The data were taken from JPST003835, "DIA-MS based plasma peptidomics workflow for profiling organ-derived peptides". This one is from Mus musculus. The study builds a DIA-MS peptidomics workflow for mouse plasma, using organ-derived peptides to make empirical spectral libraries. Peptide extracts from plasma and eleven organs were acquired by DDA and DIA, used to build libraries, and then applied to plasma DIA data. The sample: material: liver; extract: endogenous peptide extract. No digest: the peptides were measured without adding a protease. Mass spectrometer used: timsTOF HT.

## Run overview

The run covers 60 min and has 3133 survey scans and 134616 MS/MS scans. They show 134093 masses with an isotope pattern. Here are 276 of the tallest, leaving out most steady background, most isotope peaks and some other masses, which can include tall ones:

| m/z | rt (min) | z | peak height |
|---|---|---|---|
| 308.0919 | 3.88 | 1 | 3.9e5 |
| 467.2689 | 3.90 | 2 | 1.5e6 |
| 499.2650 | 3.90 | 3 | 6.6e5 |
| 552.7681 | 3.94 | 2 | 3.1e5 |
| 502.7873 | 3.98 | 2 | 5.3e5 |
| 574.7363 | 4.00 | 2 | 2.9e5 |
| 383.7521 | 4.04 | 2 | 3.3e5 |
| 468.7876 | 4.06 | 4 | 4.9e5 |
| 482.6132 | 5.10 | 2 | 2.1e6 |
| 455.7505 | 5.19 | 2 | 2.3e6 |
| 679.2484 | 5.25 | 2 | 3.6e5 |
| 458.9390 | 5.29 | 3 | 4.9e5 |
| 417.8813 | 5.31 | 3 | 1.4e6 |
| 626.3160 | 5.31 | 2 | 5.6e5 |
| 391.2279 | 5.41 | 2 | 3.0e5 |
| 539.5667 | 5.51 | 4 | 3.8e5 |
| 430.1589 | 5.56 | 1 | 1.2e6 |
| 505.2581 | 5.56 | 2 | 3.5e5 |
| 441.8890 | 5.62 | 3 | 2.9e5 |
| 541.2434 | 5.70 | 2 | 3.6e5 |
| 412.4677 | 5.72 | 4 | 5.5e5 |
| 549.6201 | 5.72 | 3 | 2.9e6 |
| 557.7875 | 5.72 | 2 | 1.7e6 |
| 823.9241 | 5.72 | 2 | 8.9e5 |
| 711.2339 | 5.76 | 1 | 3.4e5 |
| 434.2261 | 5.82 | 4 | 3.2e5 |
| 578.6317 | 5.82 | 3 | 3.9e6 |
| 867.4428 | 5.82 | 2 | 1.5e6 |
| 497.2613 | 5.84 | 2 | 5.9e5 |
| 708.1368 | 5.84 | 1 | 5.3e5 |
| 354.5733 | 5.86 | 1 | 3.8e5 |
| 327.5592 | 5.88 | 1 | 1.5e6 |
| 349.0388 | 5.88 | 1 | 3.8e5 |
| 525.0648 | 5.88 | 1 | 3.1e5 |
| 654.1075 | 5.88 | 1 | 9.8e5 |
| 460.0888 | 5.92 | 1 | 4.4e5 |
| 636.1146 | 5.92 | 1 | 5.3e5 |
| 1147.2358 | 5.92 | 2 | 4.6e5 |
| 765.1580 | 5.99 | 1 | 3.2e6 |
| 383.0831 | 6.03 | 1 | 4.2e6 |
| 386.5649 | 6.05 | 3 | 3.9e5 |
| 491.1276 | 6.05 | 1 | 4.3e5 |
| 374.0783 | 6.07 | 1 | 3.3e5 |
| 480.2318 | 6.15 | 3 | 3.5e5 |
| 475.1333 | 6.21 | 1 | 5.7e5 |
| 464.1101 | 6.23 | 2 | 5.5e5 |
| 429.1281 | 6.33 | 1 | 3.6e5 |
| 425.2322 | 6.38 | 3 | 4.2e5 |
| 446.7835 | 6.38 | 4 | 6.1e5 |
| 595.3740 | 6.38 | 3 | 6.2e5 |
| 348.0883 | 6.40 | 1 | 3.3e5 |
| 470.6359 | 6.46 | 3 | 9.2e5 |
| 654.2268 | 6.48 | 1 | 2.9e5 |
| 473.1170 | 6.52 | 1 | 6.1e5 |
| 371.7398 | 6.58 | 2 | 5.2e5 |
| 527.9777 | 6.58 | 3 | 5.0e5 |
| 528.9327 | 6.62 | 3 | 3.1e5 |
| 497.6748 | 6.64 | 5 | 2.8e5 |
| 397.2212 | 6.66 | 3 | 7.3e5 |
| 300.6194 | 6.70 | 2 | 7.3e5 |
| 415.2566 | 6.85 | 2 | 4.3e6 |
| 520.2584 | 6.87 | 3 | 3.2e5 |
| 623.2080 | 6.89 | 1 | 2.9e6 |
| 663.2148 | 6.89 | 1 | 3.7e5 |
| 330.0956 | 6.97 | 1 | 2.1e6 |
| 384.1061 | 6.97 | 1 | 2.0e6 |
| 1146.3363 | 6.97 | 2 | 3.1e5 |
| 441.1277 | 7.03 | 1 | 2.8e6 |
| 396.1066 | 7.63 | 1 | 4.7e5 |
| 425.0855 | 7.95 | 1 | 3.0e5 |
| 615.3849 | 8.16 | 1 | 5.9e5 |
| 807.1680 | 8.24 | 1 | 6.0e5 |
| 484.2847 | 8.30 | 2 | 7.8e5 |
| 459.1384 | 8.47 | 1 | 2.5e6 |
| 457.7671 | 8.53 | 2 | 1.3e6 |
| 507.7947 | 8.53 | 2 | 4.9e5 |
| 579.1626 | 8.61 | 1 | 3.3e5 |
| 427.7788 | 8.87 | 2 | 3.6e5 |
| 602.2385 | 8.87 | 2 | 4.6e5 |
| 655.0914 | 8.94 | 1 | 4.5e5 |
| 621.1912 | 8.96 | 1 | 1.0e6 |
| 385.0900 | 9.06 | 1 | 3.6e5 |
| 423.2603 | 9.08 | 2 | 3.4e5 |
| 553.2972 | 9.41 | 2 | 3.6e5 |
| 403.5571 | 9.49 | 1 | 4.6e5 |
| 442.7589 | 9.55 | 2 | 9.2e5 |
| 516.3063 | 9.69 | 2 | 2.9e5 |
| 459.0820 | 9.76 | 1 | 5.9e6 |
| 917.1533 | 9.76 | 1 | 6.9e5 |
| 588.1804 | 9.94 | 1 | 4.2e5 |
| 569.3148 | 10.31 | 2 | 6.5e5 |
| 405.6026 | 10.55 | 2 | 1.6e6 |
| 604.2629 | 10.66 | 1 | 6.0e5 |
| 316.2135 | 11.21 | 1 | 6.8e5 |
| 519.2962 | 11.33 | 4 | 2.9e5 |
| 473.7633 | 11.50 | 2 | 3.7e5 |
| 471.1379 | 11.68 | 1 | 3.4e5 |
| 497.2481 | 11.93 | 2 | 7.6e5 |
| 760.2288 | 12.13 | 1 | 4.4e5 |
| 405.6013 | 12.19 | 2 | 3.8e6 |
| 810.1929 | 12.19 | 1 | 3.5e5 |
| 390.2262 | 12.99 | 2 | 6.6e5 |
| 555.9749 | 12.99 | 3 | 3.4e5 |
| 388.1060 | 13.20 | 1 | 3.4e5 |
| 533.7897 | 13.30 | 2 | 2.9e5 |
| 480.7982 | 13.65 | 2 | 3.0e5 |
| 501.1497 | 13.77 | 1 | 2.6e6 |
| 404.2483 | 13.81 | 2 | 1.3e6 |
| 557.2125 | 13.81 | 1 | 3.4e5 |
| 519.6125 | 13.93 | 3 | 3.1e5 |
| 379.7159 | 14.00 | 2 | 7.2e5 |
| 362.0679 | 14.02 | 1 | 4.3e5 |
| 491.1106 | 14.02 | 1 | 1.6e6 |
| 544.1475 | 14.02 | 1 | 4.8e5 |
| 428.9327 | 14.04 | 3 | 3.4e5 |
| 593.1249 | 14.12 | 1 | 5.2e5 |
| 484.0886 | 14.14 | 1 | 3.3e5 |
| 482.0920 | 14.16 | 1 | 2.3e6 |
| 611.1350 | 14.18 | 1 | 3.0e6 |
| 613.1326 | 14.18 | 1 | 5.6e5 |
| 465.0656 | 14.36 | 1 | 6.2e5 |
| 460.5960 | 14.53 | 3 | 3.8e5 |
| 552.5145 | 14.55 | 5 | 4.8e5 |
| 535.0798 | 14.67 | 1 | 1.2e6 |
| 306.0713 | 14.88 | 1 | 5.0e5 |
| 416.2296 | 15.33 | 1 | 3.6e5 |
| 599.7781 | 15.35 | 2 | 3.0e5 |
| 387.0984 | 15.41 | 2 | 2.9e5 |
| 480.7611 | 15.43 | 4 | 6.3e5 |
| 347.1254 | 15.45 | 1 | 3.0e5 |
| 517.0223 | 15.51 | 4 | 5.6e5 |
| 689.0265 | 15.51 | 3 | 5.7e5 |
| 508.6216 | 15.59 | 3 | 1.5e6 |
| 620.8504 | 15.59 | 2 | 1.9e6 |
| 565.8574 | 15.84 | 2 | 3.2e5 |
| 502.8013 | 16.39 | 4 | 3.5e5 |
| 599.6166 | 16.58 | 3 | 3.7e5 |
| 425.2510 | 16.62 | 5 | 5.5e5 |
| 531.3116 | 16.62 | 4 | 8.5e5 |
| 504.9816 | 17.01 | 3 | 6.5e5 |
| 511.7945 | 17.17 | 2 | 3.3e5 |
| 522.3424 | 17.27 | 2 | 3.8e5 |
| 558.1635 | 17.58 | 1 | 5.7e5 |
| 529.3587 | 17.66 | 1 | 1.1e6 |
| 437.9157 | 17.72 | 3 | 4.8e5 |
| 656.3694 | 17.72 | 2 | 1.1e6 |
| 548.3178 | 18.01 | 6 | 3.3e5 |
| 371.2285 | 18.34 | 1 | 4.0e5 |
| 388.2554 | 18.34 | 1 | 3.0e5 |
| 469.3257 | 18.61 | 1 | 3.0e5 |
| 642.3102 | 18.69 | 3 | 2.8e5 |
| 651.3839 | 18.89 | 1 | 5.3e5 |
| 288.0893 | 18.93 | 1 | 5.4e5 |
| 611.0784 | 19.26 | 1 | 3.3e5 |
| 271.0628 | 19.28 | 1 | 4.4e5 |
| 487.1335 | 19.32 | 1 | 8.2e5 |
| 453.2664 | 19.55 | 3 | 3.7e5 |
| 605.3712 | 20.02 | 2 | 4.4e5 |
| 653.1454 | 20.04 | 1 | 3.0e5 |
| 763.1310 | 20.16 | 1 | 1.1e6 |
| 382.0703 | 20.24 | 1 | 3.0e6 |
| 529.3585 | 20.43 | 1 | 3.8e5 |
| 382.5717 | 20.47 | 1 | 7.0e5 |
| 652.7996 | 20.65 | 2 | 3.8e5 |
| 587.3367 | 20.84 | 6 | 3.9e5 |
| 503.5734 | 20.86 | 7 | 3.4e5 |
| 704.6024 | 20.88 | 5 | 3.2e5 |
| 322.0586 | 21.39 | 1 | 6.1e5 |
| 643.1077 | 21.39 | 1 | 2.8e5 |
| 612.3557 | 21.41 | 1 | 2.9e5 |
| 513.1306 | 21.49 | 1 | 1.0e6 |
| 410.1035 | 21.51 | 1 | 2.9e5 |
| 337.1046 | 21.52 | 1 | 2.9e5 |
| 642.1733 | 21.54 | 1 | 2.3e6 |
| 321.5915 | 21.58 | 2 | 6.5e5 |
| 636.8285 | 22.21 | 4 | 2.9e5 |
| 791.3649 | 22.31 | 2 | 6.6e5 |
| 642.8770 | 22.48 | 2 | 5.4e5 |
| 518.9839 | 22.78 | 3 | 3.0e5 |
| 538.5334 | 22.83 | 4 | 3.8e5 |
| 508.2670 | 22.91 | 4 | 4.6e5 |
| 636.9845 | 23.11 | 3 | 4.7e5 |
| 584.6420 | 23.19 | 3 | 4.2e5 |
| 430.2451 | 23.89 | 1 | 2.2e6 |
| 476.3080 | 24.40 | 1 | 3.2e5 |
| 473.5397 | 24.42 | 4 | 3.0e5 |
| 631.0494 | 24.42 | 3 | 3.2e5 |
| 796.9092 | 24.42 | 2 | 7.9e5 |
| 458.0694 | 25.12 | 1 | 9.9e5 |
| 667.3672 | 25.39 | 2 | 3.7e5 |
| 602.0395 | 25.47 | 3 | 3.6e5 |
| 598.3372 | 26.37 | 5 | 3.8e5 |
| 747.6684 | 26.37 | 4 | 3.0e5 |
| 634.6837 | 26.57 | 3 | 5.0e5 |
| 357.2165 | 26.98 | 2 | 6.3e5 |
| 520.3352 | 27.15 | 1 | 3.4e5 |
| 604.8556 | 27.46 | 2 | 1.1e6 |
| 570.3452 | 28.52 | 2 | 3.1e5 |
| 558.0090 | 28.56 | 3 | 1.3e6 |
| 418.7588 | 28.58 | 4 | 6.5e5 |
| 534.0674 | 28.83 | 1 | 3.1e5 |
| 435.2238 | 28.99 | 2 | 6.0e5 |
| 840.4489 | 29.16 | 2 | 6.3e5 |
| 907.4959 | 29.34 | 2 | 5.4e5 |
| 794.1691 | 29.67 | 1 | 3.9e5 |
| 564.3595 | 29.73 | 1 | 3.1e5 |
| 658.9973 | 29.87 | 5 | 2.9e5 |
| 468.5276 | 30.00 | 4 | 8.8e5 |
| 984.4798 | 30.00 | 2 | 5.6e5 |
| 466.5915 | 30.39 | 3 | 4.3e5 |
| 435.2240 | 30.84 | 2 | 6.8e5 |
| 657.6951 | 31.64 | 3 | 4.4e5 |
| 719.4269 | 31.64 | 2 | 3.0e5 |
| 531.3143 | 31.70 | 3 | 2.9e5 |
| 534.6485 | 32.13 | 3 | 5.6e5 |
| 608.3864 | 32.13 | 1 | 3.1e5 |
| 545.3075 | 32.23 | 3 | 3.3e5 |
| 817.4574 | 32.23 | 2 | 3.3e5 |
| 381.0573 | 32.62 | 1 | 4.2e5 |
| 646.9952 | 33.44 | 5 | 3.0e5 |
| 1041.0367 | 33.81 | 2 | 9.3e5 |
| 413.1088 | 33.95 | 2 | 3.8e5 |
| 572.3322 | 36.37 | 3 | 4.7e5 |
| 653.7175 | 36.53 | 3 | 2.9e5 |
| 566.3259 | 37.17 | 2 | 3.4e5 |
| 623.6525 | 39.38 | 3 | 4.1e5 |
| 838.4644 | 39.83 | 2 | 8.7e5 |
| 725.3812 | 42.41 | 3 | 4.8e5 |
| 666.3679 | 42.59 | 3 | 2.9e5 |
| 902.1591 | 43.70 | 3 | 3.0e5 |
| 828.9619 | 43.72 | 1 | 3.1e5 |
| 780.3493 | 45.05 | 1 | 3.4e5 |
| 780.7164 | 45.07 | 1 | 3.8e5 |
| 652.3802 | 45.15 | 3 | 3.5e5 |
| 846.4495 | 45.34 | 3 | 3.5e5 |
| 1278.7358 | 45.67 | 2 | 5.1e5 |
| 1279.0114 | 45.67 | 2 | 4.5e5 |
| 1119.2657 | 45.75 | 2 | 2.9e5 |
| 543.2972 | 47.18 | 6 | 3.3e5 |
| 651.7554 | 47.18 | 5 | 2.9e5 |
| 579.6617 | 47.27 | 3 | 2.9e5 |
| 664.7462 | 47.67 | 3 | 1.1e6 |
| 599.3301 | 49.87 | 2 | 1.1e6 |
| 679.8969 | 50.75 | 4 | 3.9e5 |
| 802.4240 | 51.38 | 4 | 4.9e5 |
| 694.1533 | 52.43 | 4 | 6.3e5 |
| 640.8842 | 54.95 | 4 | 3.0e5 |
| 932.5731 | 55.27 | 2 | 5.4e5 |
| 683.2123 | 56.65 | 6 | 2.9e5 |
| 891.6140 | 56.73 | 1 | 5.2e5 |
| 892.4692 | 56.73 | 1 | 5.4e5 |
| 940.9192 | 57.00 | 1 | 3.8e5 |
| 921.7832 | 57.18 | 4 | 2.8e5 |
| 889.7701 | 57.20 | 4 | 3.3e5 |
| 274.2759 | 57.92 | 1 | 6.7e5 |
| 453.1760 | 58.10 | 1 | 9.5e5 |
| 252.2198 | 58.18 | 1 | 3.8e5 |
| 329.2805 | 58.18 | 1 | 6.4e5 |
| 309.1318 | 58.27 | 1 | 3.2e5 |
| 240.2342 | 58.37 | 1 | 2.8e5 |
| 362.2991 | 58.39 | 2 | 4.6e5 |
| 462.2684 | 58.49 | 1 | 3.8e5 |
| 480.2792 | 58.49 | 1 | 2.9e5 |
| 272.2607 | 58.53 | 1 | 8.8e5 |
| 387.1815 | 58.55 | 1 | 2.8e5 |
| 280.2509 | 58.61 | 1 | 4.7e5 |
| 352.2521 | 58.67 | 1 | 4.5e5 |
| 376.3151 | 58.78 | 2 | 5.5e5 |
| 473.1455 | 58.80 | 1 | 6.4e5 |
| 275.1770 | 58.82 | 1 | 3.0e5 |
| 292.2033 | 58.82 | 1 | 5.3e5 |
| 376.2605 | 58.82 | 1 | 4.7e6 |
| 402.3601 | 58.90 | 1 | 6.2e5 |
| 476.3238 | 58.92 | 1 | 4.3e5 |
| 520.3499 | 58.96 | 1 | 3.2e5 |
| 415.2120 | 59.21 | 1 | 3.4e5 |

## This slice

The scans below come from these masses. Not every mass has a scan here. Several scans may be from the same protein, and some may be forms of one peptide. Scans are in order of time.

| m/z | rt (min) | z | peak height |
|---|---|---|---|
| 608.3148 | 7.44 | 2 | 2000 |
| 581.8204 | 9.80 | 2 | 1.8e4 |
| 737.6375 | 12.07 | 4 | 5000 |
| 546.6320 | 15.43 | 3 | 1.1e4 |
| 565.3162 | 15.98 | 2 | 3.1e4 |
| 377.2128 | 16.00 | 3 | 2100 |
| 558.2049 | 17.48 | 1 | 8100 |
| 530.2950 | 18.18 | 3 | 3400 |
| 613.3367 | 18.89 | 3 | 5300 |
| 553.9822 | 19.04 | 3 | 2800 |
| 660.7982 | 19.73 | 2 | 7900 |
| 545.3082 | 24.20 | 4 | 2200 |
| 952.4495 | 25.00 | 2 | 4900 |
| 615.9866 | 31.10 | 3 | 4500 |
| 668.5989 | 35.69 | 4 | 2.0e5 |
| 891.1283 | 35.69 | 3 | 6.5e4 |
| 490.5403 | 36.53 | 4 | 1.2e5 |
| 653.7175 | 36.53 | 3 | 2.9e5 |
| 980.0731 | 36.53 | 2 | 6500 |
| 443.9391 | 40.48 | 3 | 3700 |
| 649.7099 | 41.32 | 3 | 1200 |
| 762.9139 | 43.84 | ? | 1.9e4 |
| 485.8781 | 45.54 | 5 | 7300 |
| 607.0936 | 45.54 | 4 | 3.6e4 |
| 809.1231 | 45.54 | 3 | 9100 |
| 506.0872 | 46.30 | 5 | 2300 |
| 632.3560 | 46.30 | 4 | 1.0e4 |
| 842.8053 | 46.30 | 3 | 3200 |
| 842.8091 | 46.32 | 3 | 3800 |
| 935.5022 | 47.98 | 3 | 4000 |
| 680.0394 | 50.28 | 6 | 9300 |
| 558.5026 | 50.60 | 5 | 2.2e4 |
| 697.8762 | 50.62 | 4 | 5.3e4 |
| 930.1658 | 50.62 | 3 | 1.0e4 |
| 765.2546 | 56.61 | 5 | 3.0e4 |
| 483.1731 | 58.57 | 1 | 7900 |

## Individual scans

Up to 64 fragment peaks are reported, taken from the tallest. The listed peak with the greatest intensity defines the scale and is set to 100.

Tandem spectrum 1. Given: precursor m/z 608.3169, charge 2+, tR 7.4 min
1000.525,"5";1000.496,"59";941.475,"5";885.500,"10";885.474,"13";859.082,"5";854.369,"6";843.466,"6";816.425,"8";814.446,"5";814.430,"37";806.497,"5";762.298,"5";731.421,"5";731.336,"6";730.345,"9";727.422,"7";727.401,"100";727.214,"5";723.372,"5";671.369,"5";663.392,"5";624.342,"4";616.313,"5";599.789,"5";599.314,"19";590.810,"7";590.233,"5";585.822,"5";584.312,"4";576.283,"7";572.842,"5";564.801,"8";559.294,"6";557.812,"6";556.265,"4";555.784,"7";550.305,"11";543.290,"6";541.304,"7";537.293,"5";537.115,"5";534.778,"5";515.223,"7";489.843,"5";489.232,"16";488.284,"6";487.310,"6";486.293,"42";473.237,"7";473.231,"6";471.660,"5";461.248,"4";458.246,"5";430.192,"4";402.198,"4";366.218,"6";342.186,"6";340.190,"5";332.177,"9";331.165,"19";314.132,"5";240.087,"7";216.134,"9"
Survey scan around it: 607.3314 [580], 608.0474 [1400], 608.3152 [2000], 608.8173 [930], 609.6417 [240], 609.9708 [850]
What each peak is:
727.401 y7
1000.496 y10
486.293 y4
814.430 y8
331.165 b3
599.314 precursor-H2O²⁺
489.232 b5
885.474 y9
216.134 b2
730.345 b8
564.801 y11²⁺
555.784 y11-H2O²⁺
599.789 precursor-NH3²⁺
340.190 int PLE
314.132 b3-NH3
402.198 b4
Plausible peptides: {"SKDASPGSPLEK": "very high"}
Source protein: Hydroxymethylglutaryl-CoA synthase, mitochondrial (Hmgcs2, P54869)

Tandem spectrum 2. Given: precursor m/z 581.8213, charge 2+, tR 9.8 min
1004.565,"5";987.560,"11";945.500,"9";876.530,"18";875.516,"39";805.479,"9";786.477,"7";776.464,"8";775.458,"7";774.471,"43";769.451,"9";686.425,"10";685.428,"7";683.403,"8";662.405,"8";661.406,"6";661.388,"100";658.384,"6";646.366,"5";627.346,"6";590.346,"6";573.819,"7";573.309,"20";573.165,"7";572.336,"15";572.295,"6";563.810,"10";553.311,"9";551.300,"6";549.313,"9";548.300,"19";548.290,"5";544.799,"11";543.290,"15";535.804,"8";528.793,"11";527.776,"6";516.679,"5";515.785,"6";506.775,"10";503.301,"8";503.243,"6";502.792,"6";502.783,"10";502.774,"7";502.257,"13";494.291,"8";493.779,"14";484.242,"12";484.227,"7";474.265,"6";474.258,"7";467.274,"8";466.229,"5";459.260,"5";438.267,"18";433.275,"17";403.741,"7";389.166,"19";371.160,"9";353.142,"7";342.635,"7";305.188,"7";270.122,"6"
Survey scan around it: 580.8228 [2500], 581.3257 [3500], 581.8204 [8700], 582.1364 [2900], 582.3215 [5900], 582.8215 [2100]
What each peak is:
661.388 y6
774.471 y7
875.516 y8
573.309 precursor-NH3²⁺
389.166 b4
548.300 y5
438.267 y8²⁺
433.275 y4
493.779 y9-H2O²⁺
502.257 b5
484.242 b5-H2O
544.799 y10-NH3²⁺
528.793 b10-NH3²⁺
502.783 y9²⁺
553.311 y10²⁺
371.160 b4-H2O
945.500 b9
474.258 a5
305.188 y3
1004.565 y9
459.260 int DKSK
Plausible peptides: {"GTETIIDKSKA": "very high"}
Source protein: Hydroxymethylglutaryl-CoA synthase, mitochondrial (Hmgcs2, P54869)

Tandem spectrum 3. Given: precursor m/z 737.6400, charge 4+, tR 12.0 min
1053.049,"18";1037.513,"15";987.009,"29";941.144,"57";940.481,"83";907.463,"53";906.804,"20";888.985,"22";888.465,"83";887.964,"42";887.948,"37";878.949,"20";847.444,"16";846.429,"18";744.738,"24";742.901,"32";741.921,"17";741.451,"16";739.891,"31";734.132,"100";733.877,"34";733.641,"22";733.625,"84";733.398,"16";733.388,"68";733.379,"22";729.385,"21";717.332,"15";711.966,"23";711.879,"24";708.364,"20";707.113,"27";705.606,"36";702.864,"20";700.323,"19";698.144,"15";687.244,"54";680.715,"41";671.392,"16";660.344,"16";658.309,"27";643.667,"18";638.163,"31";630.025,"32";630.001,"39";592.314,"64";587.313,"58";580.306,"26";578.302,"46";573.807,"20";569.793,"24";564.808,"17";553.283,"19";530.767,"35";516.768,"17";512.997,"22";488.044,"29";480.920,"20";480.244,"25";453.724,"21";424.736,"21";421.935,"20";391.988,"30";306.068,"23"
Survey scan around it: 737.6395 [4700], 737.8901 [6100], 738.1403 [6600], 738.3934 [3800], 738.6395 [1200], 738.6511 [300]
What each peak is: none
Plausible peptides: not identified

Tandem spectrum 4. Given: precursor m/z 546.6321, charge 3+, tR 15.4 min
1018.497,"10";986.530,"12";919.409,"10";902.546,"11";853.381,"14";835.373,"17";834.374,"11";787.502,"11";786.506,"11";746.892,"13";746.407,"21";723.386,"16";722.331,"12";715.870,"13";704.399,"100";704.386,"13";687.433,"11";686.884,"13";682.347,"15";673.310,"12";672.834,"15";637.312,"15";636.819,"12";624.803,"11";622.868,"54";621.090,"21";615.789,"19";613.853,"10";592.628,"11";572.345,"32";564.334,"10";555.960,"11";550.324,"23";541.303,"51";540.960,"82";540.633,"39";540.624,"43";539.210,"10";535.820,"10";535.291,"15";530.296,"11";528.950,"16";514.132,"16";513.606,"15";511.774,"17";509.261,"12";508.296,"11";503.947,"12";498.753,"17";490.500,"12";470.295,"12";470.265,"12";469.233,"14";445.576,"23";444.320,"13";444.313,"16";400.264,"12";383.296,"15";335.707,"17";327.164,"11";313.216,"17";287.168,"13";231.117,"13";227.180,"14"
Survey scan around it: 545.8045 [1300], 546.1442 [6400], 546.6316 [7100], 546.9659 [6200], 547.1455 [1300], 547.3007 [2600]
What each peak is:
704.399 y12²⁺
540.960 precursor-NH3³⁺
622.868 y11²⁺
540.624 precursor-H2O³⁺
572.345 y10²⁺
746.407 y13-NH3²⁺
335.707 y6-NH3²⁺
444.320 y4
624.803 b11-NH3²⁺
786.506 y7
834.374 b7-H2O
687.433 y6
613.853 y11-H2O²⁺
Plausible peptides: {"ETYTNKDVDKALLK": "high"}
Source protein: Hydroxymethylglutaryl-CoA synthase, mitochondrial (Hmgcs2, P54869)

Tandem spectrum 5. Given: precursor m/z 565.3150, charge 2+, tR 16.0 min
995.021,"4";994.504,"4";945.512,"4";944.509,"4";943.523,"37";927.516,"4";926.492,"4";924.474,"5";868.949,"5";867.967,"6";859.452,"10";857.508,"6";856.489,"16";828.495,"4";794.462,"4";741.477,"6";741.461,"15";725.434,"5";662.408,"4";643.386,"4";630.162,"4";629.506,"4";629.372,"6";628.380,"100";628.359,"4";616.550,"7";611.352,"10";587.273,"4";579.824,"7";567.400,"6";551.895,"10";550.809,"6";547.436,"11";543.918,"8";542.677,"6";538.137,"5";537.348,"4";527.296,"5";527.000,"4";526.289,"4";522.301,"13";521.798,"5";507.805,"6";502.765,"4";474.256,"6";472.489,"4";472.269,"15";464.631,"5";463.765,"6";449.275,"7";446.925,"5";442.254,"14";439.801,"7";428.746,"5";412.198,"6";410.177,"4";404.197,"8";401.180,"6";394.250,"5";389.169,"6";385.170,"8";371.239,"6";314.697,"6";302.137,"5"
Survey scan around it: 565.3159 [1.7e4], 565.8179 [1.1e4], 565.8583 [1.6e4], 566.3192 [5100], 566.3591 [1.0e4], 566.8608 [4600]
What each peak is:
628.380 y5
943.523 y8
856.489 y7
741.461 y6
472.269 y8²⁺
442.254 b8²⁺
611.352 y5-NH3
314.697 y5²⁺
389.169 b4
371.239 y6²⁺
302.137 int VSD
428.746 y7²⁺
521.798 y9²⁺
926.492 y8-NH3
Plausible peptides: {"SVSDLPKRLD": "very high"}
Source protein: Hydroxymethylglutaryl-CoA synthase, mitochondrial (Hmgcs2, P54869)

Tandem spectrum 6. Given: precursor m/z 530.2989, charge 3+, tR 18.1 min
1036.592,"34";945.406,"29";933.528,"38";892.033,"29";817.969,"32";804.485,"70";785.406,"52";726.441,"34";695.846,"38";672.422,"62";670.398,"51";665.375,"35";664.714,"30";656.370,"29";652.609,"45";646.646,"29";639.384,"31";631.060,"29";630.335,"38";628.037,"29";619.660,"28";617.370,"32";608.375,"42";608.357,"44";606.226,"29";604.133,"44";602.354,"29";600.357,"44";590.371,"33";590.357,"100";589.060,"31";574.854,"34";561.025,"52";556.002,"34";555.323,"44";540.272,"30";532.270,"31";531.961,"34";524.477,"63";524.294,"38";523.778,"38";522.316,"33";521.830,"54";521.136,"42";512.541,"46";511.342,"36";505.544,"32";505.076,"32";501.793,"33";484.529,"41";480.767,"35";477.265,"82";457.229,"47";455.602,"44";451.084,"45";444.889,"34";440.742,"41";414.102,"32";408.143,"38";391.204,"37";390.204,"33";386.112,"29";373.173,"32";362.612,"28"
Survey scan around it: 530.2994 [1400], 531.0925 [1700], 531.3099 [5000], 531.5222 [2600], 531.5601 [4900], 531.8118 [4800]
What each peak is:
590.357 y5
477.265 y4
804.485 y7
785.406 b7
555.323 b5
524.294 precursor-H2O³⁺
933.528 y8
656.370 b6
Plausible peptides: {"RLEVGTETIIDKSK": "high"}
Source protein: Hydroxymethylglutaryl-CoA synthase, mitochondrial (Hmgcs2, P54869) (or a close relative)

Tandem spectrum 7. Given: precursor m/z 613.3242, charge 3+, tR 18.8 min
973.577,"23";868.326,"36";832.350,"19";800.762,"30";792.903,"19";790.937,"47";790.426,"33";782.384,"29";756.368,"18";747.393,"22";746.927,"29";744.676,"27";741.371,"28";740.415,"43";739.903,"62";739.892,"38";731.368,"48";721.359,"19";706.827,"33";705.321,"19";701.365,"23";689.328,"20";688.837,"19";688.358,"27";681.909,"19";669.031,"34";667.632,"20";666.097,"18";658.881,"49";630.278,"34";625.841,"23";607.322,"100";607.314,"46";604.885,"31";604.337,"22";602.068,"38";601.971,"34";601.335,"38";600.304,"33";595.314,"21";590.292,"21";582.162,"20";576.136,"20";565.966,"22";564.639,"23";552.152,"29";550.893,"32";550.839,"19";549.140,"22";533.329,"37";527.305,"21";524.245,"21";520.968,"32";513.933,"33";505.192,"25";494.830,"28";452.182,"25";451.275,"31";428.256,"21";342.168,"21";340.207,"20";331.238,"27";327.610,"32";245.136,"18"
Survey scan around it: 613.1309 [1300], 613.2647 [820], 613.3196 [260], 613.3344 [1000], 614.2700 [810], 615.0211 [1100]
What each peak is:
607.322 precursor-H2O³⁺
739.903 y13²⁺
790.426 y14²⁺
331.238 y3
505.192 b4-H2O
550.839 y10²⁺
Plausible peptides: {"EETYTNKDVDKALLKA": "high"}
Source protein: Hydroxymethylglutaryl-CoA synthase, mitochondrial (Hmgcs2, P54869)

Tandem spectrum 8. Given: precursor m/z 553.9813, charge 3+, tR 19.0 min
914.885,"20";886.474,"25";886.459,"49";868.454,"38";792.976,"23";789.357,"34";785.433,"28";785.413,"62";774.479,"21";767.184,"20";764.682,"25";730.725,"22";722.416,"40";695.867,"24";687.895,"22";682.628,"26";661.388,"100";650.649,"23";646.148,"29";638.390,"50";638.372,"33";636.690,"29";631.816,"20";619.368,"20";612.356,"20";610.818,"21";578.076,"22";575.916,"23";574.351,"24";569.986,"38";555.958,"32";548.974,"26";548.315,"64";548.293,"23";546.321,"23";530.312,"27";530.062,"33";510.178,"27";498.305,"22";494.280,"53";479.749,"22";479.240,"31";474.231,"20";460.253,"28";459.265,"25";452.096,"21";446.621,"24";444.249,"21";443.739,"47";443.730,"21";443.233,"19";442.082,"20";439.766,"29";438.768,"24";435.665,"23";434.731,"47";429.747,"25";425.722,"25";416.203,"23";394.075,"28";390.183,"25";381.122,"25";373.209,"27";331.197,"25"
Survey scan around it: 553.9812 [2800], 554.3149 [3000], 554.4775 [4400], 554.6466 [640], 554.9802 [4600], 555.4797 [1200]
Compared with scan 2, this peptide measures about 497.29 Da heavier. Recurring here: scan 2's y6 and y7. Shifted by that mass: scan 2's b4 to 886.459 (b8 here).
What each peak is:
661.388 y6
548.315 precursor-NH3³⁺
785.413 b7
494.280 y9-NH3²⁺
886.459 b8
434.731 b8-H2O²⁺
443.739 b8²⁺
868.454 b8-H2O
638.372 b6-H2O
429.747 y8-NH3²⁺
331.197 y6²⁺
695.867 y13²⁺
498.305 b4
774.479 y7
Plausible peptides: {"RLEVGTETIIDKSKA": "high"}
Source protein: Hydroxymethylglutaryl-CoA synthase, mitochondrial (Hmgcs2, P54869)

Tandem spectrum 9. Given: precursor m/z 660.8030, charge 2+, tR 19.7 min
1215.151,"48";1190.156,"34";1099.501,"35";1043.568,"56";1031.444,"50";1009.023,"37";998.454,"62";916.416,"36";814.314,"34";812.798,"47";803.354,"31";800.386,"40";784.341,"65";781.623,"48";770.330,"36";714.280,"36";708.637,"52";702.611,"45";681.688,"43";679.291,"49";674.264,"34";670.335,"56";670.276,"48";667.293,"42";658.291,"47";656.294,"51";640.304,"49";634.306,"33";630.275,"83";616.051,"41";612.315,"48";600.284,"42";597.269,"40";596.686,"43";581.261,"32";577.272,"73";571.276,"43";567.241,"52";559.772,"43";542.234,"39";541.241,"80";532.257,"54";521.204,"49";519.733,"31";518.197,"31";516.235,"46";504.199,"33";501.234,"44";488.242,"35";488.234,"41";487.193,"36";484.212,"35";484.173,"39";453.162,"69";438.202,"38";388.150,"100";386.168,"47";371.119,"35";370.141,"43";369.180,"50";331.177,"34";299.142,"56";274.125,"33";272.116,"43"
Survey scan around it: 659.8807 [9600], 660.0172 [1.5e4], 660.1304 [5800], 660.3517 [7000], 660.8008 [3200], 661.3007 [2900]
What each peak is:
388.150 b4
630.275 b6
998.454 b10-H2O
670.276 b7-NH3
501.234 b5
370.141 b4-H2O
800.386 b8
484.212 b5-NH3
371.119 b4-NH3
1099.501 b11-H2O
504.199 y5-NH3
634.306 y6
803.354 y8-NH3
Plausible peptides: {"GNTDIEGIDTTNA": "high"}
Source protein: Hydroxymethylglutaryl-CoA synthase, mitochondrial (Hmgcs2, P54869) (or a close relative)

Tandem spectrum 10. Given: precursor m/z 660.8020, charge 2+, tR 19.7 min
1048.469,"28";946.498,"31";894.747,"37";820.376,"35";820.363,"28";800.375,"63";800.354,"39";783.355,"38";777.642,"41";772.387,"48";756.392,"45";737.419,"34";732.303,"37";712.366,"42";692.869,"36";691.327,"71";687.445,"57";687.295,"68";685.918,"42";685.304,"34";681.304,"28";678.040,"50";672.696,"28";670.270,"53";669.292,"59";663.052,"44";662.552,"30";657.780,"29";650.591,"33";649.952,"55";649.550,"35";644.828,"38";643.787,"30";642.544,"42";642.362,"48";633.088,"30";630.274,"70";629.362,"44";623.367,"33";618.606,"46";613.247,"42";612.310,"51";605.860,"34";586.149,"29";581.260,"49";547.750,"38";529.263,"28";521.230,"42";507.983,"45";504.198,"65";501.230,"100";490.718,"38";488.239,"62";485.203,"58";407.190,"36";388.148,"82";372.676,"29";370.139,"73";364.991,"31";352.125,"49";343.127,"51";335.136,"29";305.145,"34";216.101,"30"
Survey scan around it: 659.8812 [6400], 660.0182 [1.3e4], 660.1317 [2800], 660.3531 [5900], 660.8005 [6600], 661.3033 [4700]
Same precursor as scan 9 and at about the same time. The peaks in common include that scan's b4, b5, b6 and b8.
What each peak is:
501.230 b5
388.148 b4
370.139 b4-H2O
691.327 y7
630.274 b6
687.295 b7
504.198 y5-NH3
800.375 b8
669.292 b7-H2O
670.270 b7-NH3
772.387 a8
521.230 y5
613.247 b6-NH3
783.355 b8-NH3
305.145 y3
820.363 y8
1048.469 y10
Plausible peptides: {"GNTDIEGIDTTNA": "very high"}
Source protein: Hydroxymethylglutaryl-CoA synthase, mitochondrial (Hmgcs2, P54869) (or a close relative)

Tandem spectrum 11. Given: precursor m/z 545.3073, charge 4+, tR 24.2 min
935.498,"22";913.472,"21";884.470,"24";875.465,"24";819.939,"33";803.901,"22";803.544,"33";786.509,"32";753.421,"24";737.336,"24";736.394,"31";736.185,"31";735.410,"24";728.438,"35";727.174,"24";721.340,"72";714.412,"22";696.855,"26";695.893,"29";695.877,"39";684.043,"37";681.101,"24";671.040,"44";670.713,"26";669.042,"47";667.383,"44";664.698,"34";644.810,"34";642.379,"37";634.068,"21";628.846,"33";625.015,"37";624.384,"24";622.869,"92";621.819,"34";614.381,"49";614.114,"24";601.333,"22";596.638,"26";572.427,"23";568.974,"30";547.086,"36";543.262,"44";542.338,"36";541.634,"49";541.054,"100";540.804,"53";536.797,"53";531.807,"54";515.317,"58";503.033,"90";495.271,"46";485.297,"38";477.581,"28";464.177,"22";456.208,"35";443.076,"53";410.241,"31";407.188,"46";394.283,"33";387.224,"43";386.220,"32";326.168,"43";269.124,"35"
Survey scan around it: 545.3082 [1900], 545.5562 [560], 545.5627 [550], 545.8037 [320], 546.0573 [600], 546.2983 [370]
What each peak is:
541.054 precursor-NH3⁴⁺
622.869 y11²⁺
515.317 y9²⁺
540.804 precursor-H2O⁴⁺
695.877 y12-NH3²⁺
394.283 b4-H2O
786.509 y7
386.220 b7²⁺
696.855 b12²⁺
753.421 b7-H2O
875.465 y15-NH3²⁺
803.901 b14²⁺
Plausible peptides: {"GLKLEETYTNKDVDKALLK": "high"}
Source protein: Hydroxymethylglutaryl-CoA synthase, mitochondrial (Hmgcs2, P54869)

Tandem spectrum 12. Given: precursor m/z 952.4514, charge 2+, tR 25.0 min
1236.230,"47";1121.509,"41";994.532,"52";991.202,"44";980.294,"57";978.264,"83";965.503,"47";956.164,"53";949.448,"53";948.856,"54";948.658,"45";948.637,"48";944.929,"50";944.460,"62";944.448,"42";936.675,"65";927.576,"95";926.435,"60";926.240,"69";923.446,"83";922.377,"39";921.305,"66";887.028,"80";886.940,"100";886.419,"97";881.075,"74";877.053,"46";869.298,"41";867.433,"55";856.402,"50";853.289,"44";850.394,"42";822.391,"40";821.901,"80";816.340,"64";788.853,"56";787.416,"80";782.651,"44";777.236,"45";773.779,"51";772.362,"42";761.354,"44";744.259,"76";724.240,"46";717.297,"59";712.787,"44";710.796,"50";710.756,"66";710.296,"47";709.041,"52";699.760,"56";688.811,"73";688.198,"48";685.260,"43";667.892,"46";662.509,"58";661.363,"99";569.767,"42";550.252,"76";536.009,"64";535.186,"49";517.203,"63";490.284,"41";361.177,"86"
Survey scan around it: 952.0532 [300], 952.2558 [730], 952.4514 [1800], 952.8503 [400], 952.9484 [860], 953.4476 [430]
What each peak is:
886.419 b16²⁺
361.177 y3
821.901 b15²⁺
550.252 b10²⁺
517.203 b4
685.260 b6-H2O
772.362 b14²⁺
Plausible peptides: {"SHYEEGPGKNLPFSVEN": "high"}
Source protein: Cytochrome c oxidase subunit 7C, mitochondrial (Cox7c, P17665)

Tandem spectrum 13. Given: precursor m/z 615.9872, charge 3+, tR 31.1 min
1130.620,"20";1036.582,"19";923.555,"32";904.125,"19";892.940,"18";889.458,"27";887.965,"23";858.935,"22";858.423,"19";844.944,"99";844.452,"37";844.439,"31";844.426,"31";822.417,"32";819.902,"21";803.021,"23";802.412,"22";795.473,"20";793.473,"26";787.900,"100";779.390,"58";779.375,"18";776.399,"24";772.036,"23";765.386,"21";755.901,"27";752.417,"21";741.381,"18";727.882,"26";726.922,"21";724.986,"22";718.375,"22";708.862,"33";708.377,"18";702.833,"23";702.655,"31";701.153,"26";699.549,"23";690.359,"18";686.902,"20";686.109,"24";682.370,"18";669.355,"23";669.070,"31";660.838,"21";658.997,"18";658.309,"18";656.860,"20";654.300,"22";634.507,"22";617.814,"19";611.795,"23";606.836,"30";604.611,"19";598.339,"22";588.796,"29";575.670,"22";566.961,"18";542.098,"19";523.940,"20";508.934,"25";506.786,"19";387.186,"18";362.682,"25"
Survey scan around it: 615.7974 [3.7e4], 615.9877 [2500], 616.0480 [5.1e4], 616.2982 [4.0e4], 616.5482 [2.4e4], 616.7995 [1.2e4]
What each peak is:
787.900 y13²⁺
779.390 y13-NH3²⁺
923.555 y8
844.439 y14²⁺
755.901 y13-CH4SO²⁺
776.399 b14²⁺
887.965 y15²⁺
656.860 y11²⁺
795.473 y7
387.186 b4
Plausible peptides: {"ASLDM[Oxidation]FNQKTKASLYL": "very high"}
Source protein: Hydroxymethylglutaryl-CoA synthase, mitochondrial (Hmgcs2, P54869)

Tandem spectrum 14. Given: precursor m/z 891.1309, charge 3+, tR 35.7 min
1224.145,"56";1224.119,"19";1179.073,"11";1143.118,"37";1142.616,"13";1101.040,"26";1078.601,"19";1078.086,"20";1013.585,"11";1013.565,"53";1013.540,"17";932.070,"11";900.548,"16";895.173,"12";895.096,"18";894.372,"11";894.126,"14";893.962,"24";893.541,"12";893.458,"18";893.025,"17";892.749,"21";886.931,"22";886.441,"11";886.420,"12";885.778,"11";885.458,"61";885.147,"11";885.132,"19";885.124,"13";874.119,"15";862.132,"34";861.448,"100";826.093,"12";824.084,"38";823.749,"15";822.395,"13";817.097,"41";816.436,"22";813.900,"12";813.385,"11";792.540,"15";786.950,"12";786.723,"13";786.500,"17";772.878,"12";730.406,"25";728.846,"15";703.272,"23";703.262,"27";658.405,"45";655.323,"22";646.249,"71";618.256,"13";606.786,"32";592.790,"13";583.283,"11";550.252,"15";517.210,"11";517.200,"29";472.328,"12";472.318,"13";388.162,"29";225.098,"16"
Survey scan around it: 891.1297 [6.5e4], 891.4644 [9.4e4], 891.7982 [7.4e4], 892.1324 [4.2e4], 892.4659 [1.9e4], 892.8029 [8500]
Compared with scan 12, this peptide measures about 767.48 Da heavier. Shared peaks include that scan's b4, b10²⁺ and b16²⁺.
What each peak is:
646.249 b5
885.458 precursor-NH3³⁺
1224.145 y21²⁺
1013.565 y18²⁺
658.405 y5
606.786 b11²⁺
388.162 b3
517.200 b4
730.406 y12²⁺
703.272 b6
816.436 y21³⁺
655.323 b12²⁺
1078.086 y19²⁺
786.500 y6
225.098 b2
900.548 y7
728.846 b13²⁺
550.252 b10²⁺
885.124 precursor-H2O³⁺
1142.616 y20²⁺
618.256 a5
886.420 b16²⁺
472.328 y4
786.950 y13²⁺
813.385 b15-NH3²⁺
Plausible peptides: {"SHYEEGPGKNLPFSVENKWRLLA": "very high"}
Source protein: Cytochrome c oxidase subunit 7C, mitochondrial (Cox7c, P17665)

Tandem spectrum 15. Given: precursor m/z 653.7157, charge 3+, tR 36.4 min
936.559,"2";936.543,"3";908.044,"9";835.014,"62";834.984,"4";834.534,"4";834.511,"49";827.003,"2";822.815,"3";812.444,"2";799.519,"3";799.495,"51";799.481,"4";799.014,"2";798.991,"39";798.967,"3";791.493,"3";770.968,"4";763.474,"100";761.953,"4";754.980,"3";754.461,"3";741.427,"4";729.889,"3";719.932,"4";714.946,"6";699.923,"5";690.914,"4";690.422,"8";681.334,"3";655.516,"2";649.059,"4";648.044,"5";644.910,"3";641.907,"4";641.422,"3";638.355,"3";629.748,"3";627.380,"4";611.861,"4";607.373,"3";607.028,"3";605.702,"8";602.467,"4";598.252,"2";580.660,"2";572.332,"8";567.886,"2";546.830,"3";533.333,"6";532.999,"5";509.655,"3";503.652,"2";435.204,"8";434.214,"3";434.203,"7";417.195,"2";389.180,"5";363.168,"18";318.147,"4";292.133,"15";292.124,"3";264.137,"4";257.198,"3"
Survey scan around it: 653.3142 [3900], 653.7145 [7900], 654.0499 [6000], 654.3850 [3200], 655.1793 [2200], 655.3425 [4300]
What each peak is:
763.474 y12²⁺
835.014 y14²⁺+i
799.495 y13²⁺+i
834.511 y14²⁺
798.991 y13²⁺
363.168 b4
292.133 b3
908.044 y15²⁺
605.702 y15³⁺
434.203 b5
714.946 y11²⁺
648.044 precursor-NH3³⁺
264.137 a3
257.198 y2-H2O
729.889 b13²⁺
641.422 y10²⁺
936.559 y16²⁺
567.886 y9²⁺
Plausible peptides: {"SGFAAPFFIVRHQLLKK": "very high"}
Source protein: Cytochrome c oxidase subunit 7C, mitochondrial (Cox7c, P17665)

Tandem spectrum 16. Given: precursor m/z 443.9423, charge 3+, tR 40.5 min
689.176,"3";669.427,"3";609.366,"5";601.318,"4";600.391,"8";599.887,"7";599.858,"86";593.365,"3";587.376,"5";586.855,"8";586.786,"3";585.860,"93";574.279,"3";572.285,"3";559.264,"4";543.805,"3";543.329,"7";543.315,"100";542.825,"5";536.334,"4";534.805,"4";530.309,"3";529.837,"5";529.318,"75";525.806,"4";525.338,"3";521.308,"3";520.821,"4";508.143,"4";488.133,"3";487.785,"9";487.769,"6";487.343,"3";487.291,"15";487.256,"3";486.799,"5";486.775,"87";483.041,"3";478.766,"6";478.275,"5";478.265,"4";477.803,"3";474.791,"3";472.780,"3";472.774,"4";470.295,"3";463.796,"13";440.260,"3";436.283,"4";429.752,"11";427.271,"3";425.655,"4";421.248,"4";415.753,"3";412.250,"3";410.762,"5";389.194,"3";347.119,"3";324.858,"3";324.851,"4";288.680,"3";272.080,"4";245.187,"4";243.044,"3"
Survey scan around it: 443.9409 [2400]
What each peak is:
543.315 b9²⁺
486.775 b8²⁺
599.858 b10²⁺
429.752 b7²⁺
600.391 y10²⁺+i
599.887 y10²⁺
534.805 b9-NH3²⁺
478.265 b8-NH3²⁺
245.187 y2
572.285 b5-NH3
389.194 b3
Plausible peptides: {"MTRISLRNLLL": "very high"}
Source protein: Vitamin K-dependent gamma-carboxylase (Ggcx, Q9QYC7)

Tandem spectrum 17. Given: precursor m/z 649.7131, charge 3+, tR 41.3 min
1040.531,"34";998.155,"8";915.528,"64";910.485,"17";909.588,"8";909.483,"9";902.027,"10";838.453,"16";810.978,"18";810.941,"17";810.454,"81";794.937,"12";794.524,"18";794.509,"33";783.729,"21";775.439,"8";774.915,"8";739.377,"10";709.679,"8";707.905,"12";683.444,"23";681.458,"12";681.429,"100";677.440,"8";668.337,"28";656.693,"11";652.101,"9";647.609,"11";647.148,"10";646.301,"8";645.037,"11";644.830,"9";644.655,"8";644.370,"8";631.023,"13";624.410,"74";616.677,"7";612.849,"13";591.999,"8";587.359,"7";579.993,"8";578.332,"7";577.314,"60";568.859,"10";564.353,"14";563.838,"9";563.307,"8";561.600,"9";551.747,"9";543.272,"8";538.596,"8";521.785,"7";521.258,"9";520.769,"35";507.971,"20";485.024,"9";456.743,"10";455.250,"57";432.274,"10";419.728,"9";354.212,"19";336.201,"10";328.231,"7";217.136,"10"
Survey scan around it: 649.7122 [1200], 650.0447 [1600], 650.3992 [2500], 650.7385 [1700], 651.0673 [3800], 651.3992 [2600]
What each peak is:
681.429 y7
810.454 b18²⁺
624.410 y6
915.528 b20²⁺
577.314 b13²⁺
455.250 b11²⁺
520.769 b12²⁺
1040.531 b12
794.509 y8
668.337 b8
354.212 int GPKA
838.453 b10
739.377 b9
419.728 b10²⁺
909.483 b11
Plausible peptides: {"ARPTGGAGAVAMLIGPKAPLV": "very high"}
Source protein: Hydroxymethylglutaryl-CoA synthase, mitochondrial (Hmgcs2, P54869)

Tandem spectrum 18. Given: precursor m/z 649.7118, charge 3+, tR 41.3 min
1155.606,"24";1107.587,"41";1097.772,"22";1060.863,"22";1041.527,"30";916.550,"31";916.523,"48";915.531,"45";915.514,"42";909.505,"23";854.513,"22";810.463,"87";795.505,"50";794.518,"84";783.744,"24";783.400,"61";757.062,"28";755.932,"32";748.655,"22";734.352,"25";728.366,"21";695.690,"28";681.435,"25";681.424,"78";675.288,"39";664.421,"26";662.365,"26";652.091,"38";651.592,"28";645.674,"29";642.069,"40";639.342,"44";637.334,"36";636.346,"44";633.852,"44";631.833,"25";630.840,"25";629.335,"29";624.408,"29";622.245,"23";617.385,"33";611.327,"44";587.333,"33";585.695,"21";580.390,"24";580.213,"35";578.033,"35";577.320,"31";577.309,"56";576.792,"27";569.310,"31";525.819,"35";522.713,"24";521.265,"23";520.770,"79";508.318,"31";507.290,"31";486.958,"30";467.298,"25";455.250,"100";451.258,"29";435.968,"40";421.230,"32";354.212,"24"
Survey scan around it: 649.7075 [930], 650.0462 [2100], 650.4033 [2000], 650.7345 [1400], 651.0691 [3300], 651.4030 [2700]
The same precursor as scan 17 and at about the same time. The peaks in common include scan 17's b11²⁺, b12²⁺, b13²⁺, b18²⁺, b20²⁺, y6, y7 and y8.
What each peak is:
455.250 b11²⁺
810.463 b18²⁺
794.518 y8
520.770 b12²⁺
577.309 b13²⁺
915.531 b20²⁺
611.327 b7
633.852 b14²⁺
624.408 y6
662.365 b15²⁺
681.435 y7
354.212 int GPKA
909.505 b11
Plausible peptides: {"ARPTGGAGAVAMLIGPKAPLV": "high"}
Source protein: Hydroxymethylglutaryl-CoA synthase, mitochondrial (Hmgcs2, P54869)

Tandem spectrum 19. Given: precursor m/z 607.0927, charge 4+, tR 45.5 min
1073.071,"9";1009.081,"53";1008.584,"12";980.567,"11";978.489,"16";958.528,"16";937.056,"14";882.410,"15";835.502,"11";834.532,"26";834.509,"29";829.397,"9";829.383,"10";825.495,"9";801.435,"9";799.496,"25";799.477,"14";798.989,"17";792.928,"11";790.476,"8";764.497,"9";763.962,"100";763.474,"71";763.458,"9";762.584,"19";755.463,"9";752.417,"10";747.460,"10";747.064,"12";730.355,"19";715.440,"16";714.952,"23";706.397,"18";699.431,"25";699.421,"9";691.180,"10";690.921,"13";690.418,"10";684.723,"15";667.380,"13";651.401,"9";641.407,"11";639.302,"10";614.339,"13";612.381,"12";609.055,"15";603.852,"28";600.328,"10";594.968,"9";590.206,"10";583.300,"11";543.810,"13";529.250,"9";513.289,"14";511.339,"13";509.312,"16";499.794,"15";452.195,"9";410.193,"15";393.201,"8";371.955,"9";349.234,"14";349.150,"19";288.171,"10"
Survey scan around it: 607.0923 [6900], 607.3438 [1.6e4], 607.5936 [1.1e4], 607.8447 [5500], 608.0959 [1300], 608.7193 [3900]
Compared with scan 15, this peptide measures about 466.22 Da heavier. Shared peaks include that scan's y10²⁺, y11²⁺, y12²⁺, y13²⁺ and y14²⁺. Moved by the same mass: that scan's b4 to 829.383 (b8 here).
What each peak is:
763.474 y12²⁺
834.509 y14²⁺
799.496 y13²⁺+i
714.952 y11²⁺
349.150 int FGSG
798.989 y13²⁺
509.312 y12³⁺
882.410 b9-H2O
511.339 y8²⁺
1008.584 y18²⁺
641.407 y10²⁺
829.383 b8
790.476 y13-NH3²⁺
Plausible peptides: {"VYFGSGFAAPFFIVRHQLLKK": "high"}
Source protein: Cytochrome c oxidase subunit 7C, mitochondrial (Cox7c, P17665)

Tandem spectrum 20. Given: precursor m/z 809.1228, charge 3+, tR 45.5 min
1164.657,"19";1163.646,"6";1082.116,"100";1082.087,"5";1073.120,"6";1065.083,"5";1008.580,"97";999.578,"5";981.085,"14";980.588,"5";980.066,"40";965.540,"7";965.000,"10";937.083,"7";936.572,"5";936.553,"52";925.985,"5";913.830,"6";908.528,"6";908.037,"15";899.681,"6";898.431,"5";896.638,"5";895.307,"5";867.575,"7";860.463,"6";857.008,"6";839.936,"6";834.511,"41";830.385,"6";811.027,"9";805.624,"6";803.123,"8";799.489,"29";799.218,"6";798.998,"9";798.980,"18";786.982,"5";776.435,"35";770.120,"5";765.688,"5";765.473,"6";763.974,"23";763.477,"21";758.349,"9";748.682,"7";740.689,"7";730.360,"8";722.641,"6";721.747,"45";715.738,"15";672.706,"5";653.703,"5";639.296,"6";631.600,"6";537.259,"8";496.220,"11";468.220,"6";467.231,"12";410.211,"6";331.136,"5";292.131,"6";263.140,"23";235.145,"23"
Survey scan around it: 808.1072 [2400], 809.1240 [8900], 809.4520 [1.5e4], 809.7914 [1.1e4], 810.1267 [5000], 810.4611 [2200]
Same neutral mass as scan 19, at another charge and at about the same time. The peaks in common include that scan's y12²⁺, y13²⁺, y14²⁺ and y18²⁺.
What each peak is:
1082.116 y19²⁺
1008.580 y18²⁺
936.553 y16²⁺
721.747 y19³⁺
834.511 y14²⁺
980.066 y17²⁺
235.145 a2
263.140 b2
763.974 y12²⁺+i
763.477 y12²⁺
908.037 y15²⁺
467.231 b4
798.998 y13²⁺
758.349 b7
730.360 a7
803.123 precursor-H2O³⁺
1163.646 y20²⁺
410.211 b3
1073.120 y19-H2O²⁺
292.131 int FGS
999.578 y18-H2O²⁺
Plausible peptides: {"VYFGSGFAAPFFIVRHQLLKK": "high"}
Source protein: Cytochrome c oxidase subunit 7C, mitochondrial (Cox7c, P17665)

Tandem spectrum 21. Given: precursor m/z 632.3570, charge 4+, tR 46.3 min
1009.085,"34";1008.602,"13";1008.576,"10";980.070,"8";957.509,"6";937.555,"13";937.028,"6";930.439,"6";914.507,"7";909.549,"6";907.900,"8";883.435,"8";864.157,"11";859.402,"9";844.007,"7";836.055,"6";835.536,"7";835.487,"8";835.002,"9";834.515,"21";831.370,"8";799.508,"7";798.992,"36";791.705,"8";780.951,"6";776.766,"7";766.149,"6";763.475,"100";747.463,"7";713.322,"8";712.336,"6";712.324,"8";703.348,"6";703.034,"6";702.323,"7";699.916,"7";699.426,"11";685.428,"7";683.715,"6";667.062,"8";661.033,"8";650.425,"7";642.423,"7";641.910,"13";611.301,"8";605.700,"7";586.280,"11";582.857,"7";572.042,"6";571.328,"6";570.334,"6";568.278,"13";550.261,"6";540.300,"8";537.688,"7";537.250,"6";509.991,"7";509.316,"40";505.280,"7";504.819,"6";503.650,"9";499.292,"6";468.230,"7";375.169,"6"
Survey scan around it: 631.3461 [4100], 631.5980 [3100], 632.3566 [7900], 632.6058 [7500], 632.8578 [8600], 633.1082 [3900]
Relative to scan 20, this peptide measures about 101.05 Da heavier. The peaks in common include scan 20's y12²⁺, y13²⁺, y14²⁺, y17²⁺ and y18²⁺. Moved by the same mass: scan 20's b4 to 568.278 (b5 here), b7 to 859.402 (b8 here).
What each peak is:
763.475 y12²⁺
509.316 y12³⁺
798.992 y13²⁺
834.515 y14²⁺
568.278 b5
1008.576 y18²⁺
859.402 b8
980.070 y17²⁺
505.280 int PFFI
605.700 y15³⁺
712.336 b7
930.439 b9
Plausible peptides: {"TVYFGSGFAAPFFIVRHQLLKK": "high"}
Source protein: Cytochrome c oxidase subunit 7C, mitochondrial (Cox7c, P17665)

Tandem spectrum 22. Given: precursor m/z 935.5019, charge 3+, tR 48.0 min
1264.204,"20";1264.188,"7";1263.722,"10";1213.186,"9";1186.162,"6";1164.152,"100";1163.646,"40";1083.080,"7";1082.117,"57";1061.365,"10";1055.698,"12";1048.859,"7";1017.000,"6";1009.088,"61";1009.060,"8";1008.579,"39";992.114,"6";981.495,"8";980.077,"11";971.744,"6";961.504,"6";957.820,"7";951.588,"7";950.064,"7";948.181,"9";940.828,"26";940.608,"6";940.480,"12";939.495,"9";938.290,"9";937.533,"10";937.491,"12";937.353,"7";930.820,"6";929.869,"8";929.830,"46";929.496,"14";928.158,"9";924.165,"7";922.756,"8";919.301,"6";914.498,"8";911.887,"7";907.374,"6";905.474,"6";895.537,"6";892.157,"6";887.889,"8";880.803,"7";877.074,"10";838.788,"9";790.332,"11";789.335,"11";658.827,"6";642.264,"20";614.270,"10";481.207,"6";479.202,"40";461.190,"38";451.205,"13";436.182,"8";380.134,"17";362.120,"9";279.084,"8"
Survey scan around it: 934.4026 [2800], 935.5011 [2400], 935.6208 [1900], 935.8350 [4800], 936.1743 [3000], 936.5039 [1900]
Against scan 20, this peptide measures about 379.14 Da heavier. Recurring here: scan 20's y17²⁺, y18²⁺, y19²⁺ and y20²⁺. Shifted by that mass: scan 20's b2 to 642.264 (b5 here), b3 to 789.335 (b6 here).
What each peak is:
1164.152 y20²⁺+i
1009.088 y18²⁺+i
1082.117 y19²⁺
929.830 precursor-NH3³⁺
479.202 b4
1163.646 y20²⁺
1008.579 y18²⁺
461.190 b4-H2O
642.264 b5
380.134 b3
929.496 precursor-H2O³⁺
451.205 a4
980.077 y17²⁺
790.332 b6+i
789.335 b6
614.270 a5
1263.722 y22²⁺
362.120 b3-H2O
1213.186 y21²⁺
279.084 b2
Plausible peptides: {"M[Oxidation]MTVYFGSGFAAPFFIVRHQLLKK": "moderate", "MM[Oxidation]TVYFGSGFAAPFFIVRHQLLKK": "very low"}
The fragments leave the site open.
Source protein: Cytochrome c oxidase subunit 7C, mitochondrial (Cox7c, P17665)

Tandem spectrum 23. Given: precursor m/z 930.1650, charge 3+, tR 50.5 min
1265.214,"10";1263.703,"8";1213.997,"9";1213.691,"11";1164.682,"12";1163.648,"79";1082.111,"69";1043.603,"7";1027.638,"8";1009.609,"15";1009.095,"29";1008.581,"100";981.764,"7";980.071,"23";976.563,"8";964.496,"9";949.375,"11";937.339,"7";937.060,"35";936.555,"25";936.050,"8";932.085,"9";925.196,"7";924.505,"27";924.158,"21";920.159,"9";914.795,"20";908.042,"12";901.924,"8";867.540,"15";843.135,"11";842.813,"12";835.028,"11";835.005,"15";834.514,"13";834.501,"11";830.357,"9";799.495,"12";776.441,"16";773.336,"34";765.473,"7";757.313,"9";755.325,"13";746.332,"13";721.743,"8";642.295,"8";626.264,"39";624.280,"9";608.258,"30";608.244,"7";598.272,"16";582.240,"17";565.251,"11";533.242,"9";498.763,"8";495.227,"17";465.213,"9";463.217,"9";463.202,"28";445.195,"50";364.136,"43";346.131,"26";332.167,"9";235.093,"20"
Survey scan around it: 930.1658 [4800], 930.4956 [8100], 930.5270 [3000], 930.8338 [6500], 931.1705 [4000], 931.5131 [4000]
Compared with scan 21, the neutral mass is about 262.07 Da heavier. Recurring here: scan 21's y14²⁺, y17²⁺ and y18²⁺. Shifted by that mass: that scan's b5 to 830.357 (b7 here).
What each peak is:
1008.581 y18²⁺
1163.648 y20²⁺
1082.111 y19²⁺
445.195 b4-H2O
364.136 b3
626.264 b5
937.060 y16²⁺+i
773.336 b6
608.258 b5-H2O
463.202 b4
936.555 y16²⁺
980.071 y17²⁺
924.158 precursor-H2O³⁺
235.093 a2
495.227 int MTVY
598.272 a5
834.514 y14²⁺
755.325 b6-H2O
908.042 y15²⁺
830.357 b7
1263.703 y22²⁺
Plausible peptides: {"MMTVYFGSGFAAPFFIVRHQLLKK": "high"}
Source protein: Cytochrome c oxidase subunit 7C, mitochondrial (Cox7c, P17665)

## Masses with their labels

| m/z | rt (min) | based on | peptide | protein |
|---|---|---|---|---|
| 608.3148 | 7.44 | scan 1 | SKDASPGSPLEK | Hmgcs2 |
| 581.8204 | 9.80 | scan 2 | GTETIIDKSKA | Hmgcs2 |
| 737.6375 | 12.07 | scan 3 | unknown | - |
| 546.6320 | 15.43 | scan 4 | ETYTNKDVDKALLK | Hmgcs2 |
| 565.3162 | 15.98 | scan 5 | SVSDLPKRLD | Hmgcs2 |
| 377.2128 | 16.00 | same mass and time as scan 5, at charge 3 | SVSDLPKRLD | Hmgcs2 |
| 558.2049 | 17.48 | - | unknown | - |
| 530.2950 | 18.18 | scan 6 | RLEVGTETIIDKSK | Hmgcs2 (or a close relative) |
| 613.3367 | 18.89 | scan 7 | EETYTNKDVDKALLKA | Hmgcs2 |
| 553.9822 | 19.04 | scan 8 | RLEVGTETIIDKSKA | Hmgcs2 |
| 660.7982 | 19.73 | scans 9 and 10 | GNTDIEGIDTTNA | Hmgcs2 (or a close relative) |
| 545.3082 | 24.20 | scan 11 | GLKLEETYTNKDVDKALLK | Hmgcs2 |
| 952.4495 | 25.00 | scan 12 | SHYEEGPGKNLPFSVEN | Cox7c |
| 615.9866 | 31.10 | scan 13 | ASLDM[Oxidation]FNQKTKASLYL | Hmgcs2 |
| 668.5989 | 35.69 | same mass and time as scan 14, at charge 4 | SHYEEGPGKNLPFSVENKWRLLA | Cox7c |
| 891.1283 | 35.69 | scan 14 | SHYEEGPGKNLPFSVENKWRLLA | Cox7c |
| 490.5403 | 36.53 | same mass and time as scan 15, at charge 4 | SGFAAPFFIVRHQLLKK | Cox7c |
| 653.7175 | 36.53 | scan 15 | SGFAAPFFIVRHQLLKK | Cox7c |
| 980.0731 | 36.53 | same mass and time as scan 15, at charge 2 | SGFAAPFFIVRHQLLKK | Cox7c |
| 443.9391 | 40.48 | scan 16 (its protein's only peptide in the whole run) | MTRISLRNLLL | Ggcx (rests on one peptide) |
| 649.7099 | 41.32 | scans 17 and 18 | ARPTGGAGAVAMLIGPKAPLV | Hmgcs2 |
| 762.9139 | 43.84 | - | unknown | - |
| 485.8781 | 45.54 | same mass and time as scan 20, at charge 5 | VYFGSGFAAPFFIVRHQLLKK | Cox7c |
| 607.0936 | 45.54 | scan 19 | VYFGSGFAAPFFIVRHQLLKK | Cox7c |
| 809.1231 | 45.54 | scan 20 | VYFGSGFAAPFFIVRHQLLKK | Cox7c |
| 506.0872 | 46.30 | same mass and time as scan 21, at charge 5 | TVYFGSGFAAPFFIVRHQLLKK | Cox7c |
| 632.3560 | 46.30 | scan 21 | TVYFGSGFAAPFFIVRHQLLKK | Cox7c |
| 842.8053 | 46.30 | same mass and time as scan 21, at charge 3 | TVYFGSGFAAPFFIVRHQLLKK | Cox7c |
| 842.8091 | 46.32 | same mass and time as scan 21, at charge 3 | TVYFGSGFAAPFFIVRHQLLKK | Cox7c |
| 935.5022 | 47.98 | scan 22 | M[Oxidation]MTVYFGSGFAAPFFIVRHQLLKK (site uncertain) | Cox7c |
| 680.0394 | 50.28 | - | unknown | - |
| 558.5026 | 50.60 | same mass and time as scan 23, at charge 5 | MMTVYFGSGFAAPFFIVRHQLLKK | Cox7c |
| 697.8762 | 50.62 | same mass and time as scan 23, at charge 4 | MMTVYFGSGFAAPFFIVRHQLLKK | Cox7c |
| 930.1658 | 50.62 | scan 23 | MMTVYFGSGFAAPFFIVRHQLLKK | Cox7c |
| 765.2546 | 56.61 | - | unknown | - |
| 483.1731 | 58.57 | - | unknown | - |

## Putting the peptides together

- Scans 1, 2, 4, 5, 6, 7, 8, 9, 10, 11, 13, 17 and 18: 11 peptides of Hydroxymethylglutaryl-CoA synthase, mitochondrial (Hmgcs2, P54869). These scans cover residues 126-140, 153-165, 205-225, 340-374, 426-437 and 441-450 of its 508 residues. 2 of the peptides could also come from a close relative.
- Scans 12, 14, 15, 19, 20, 21, 22 and 23: 6 peptides of Cytochrome c oxidase subunit 7C, mitochondrial (Cox7c, P17665). These scans cover residues 17-63 of its 63 residues.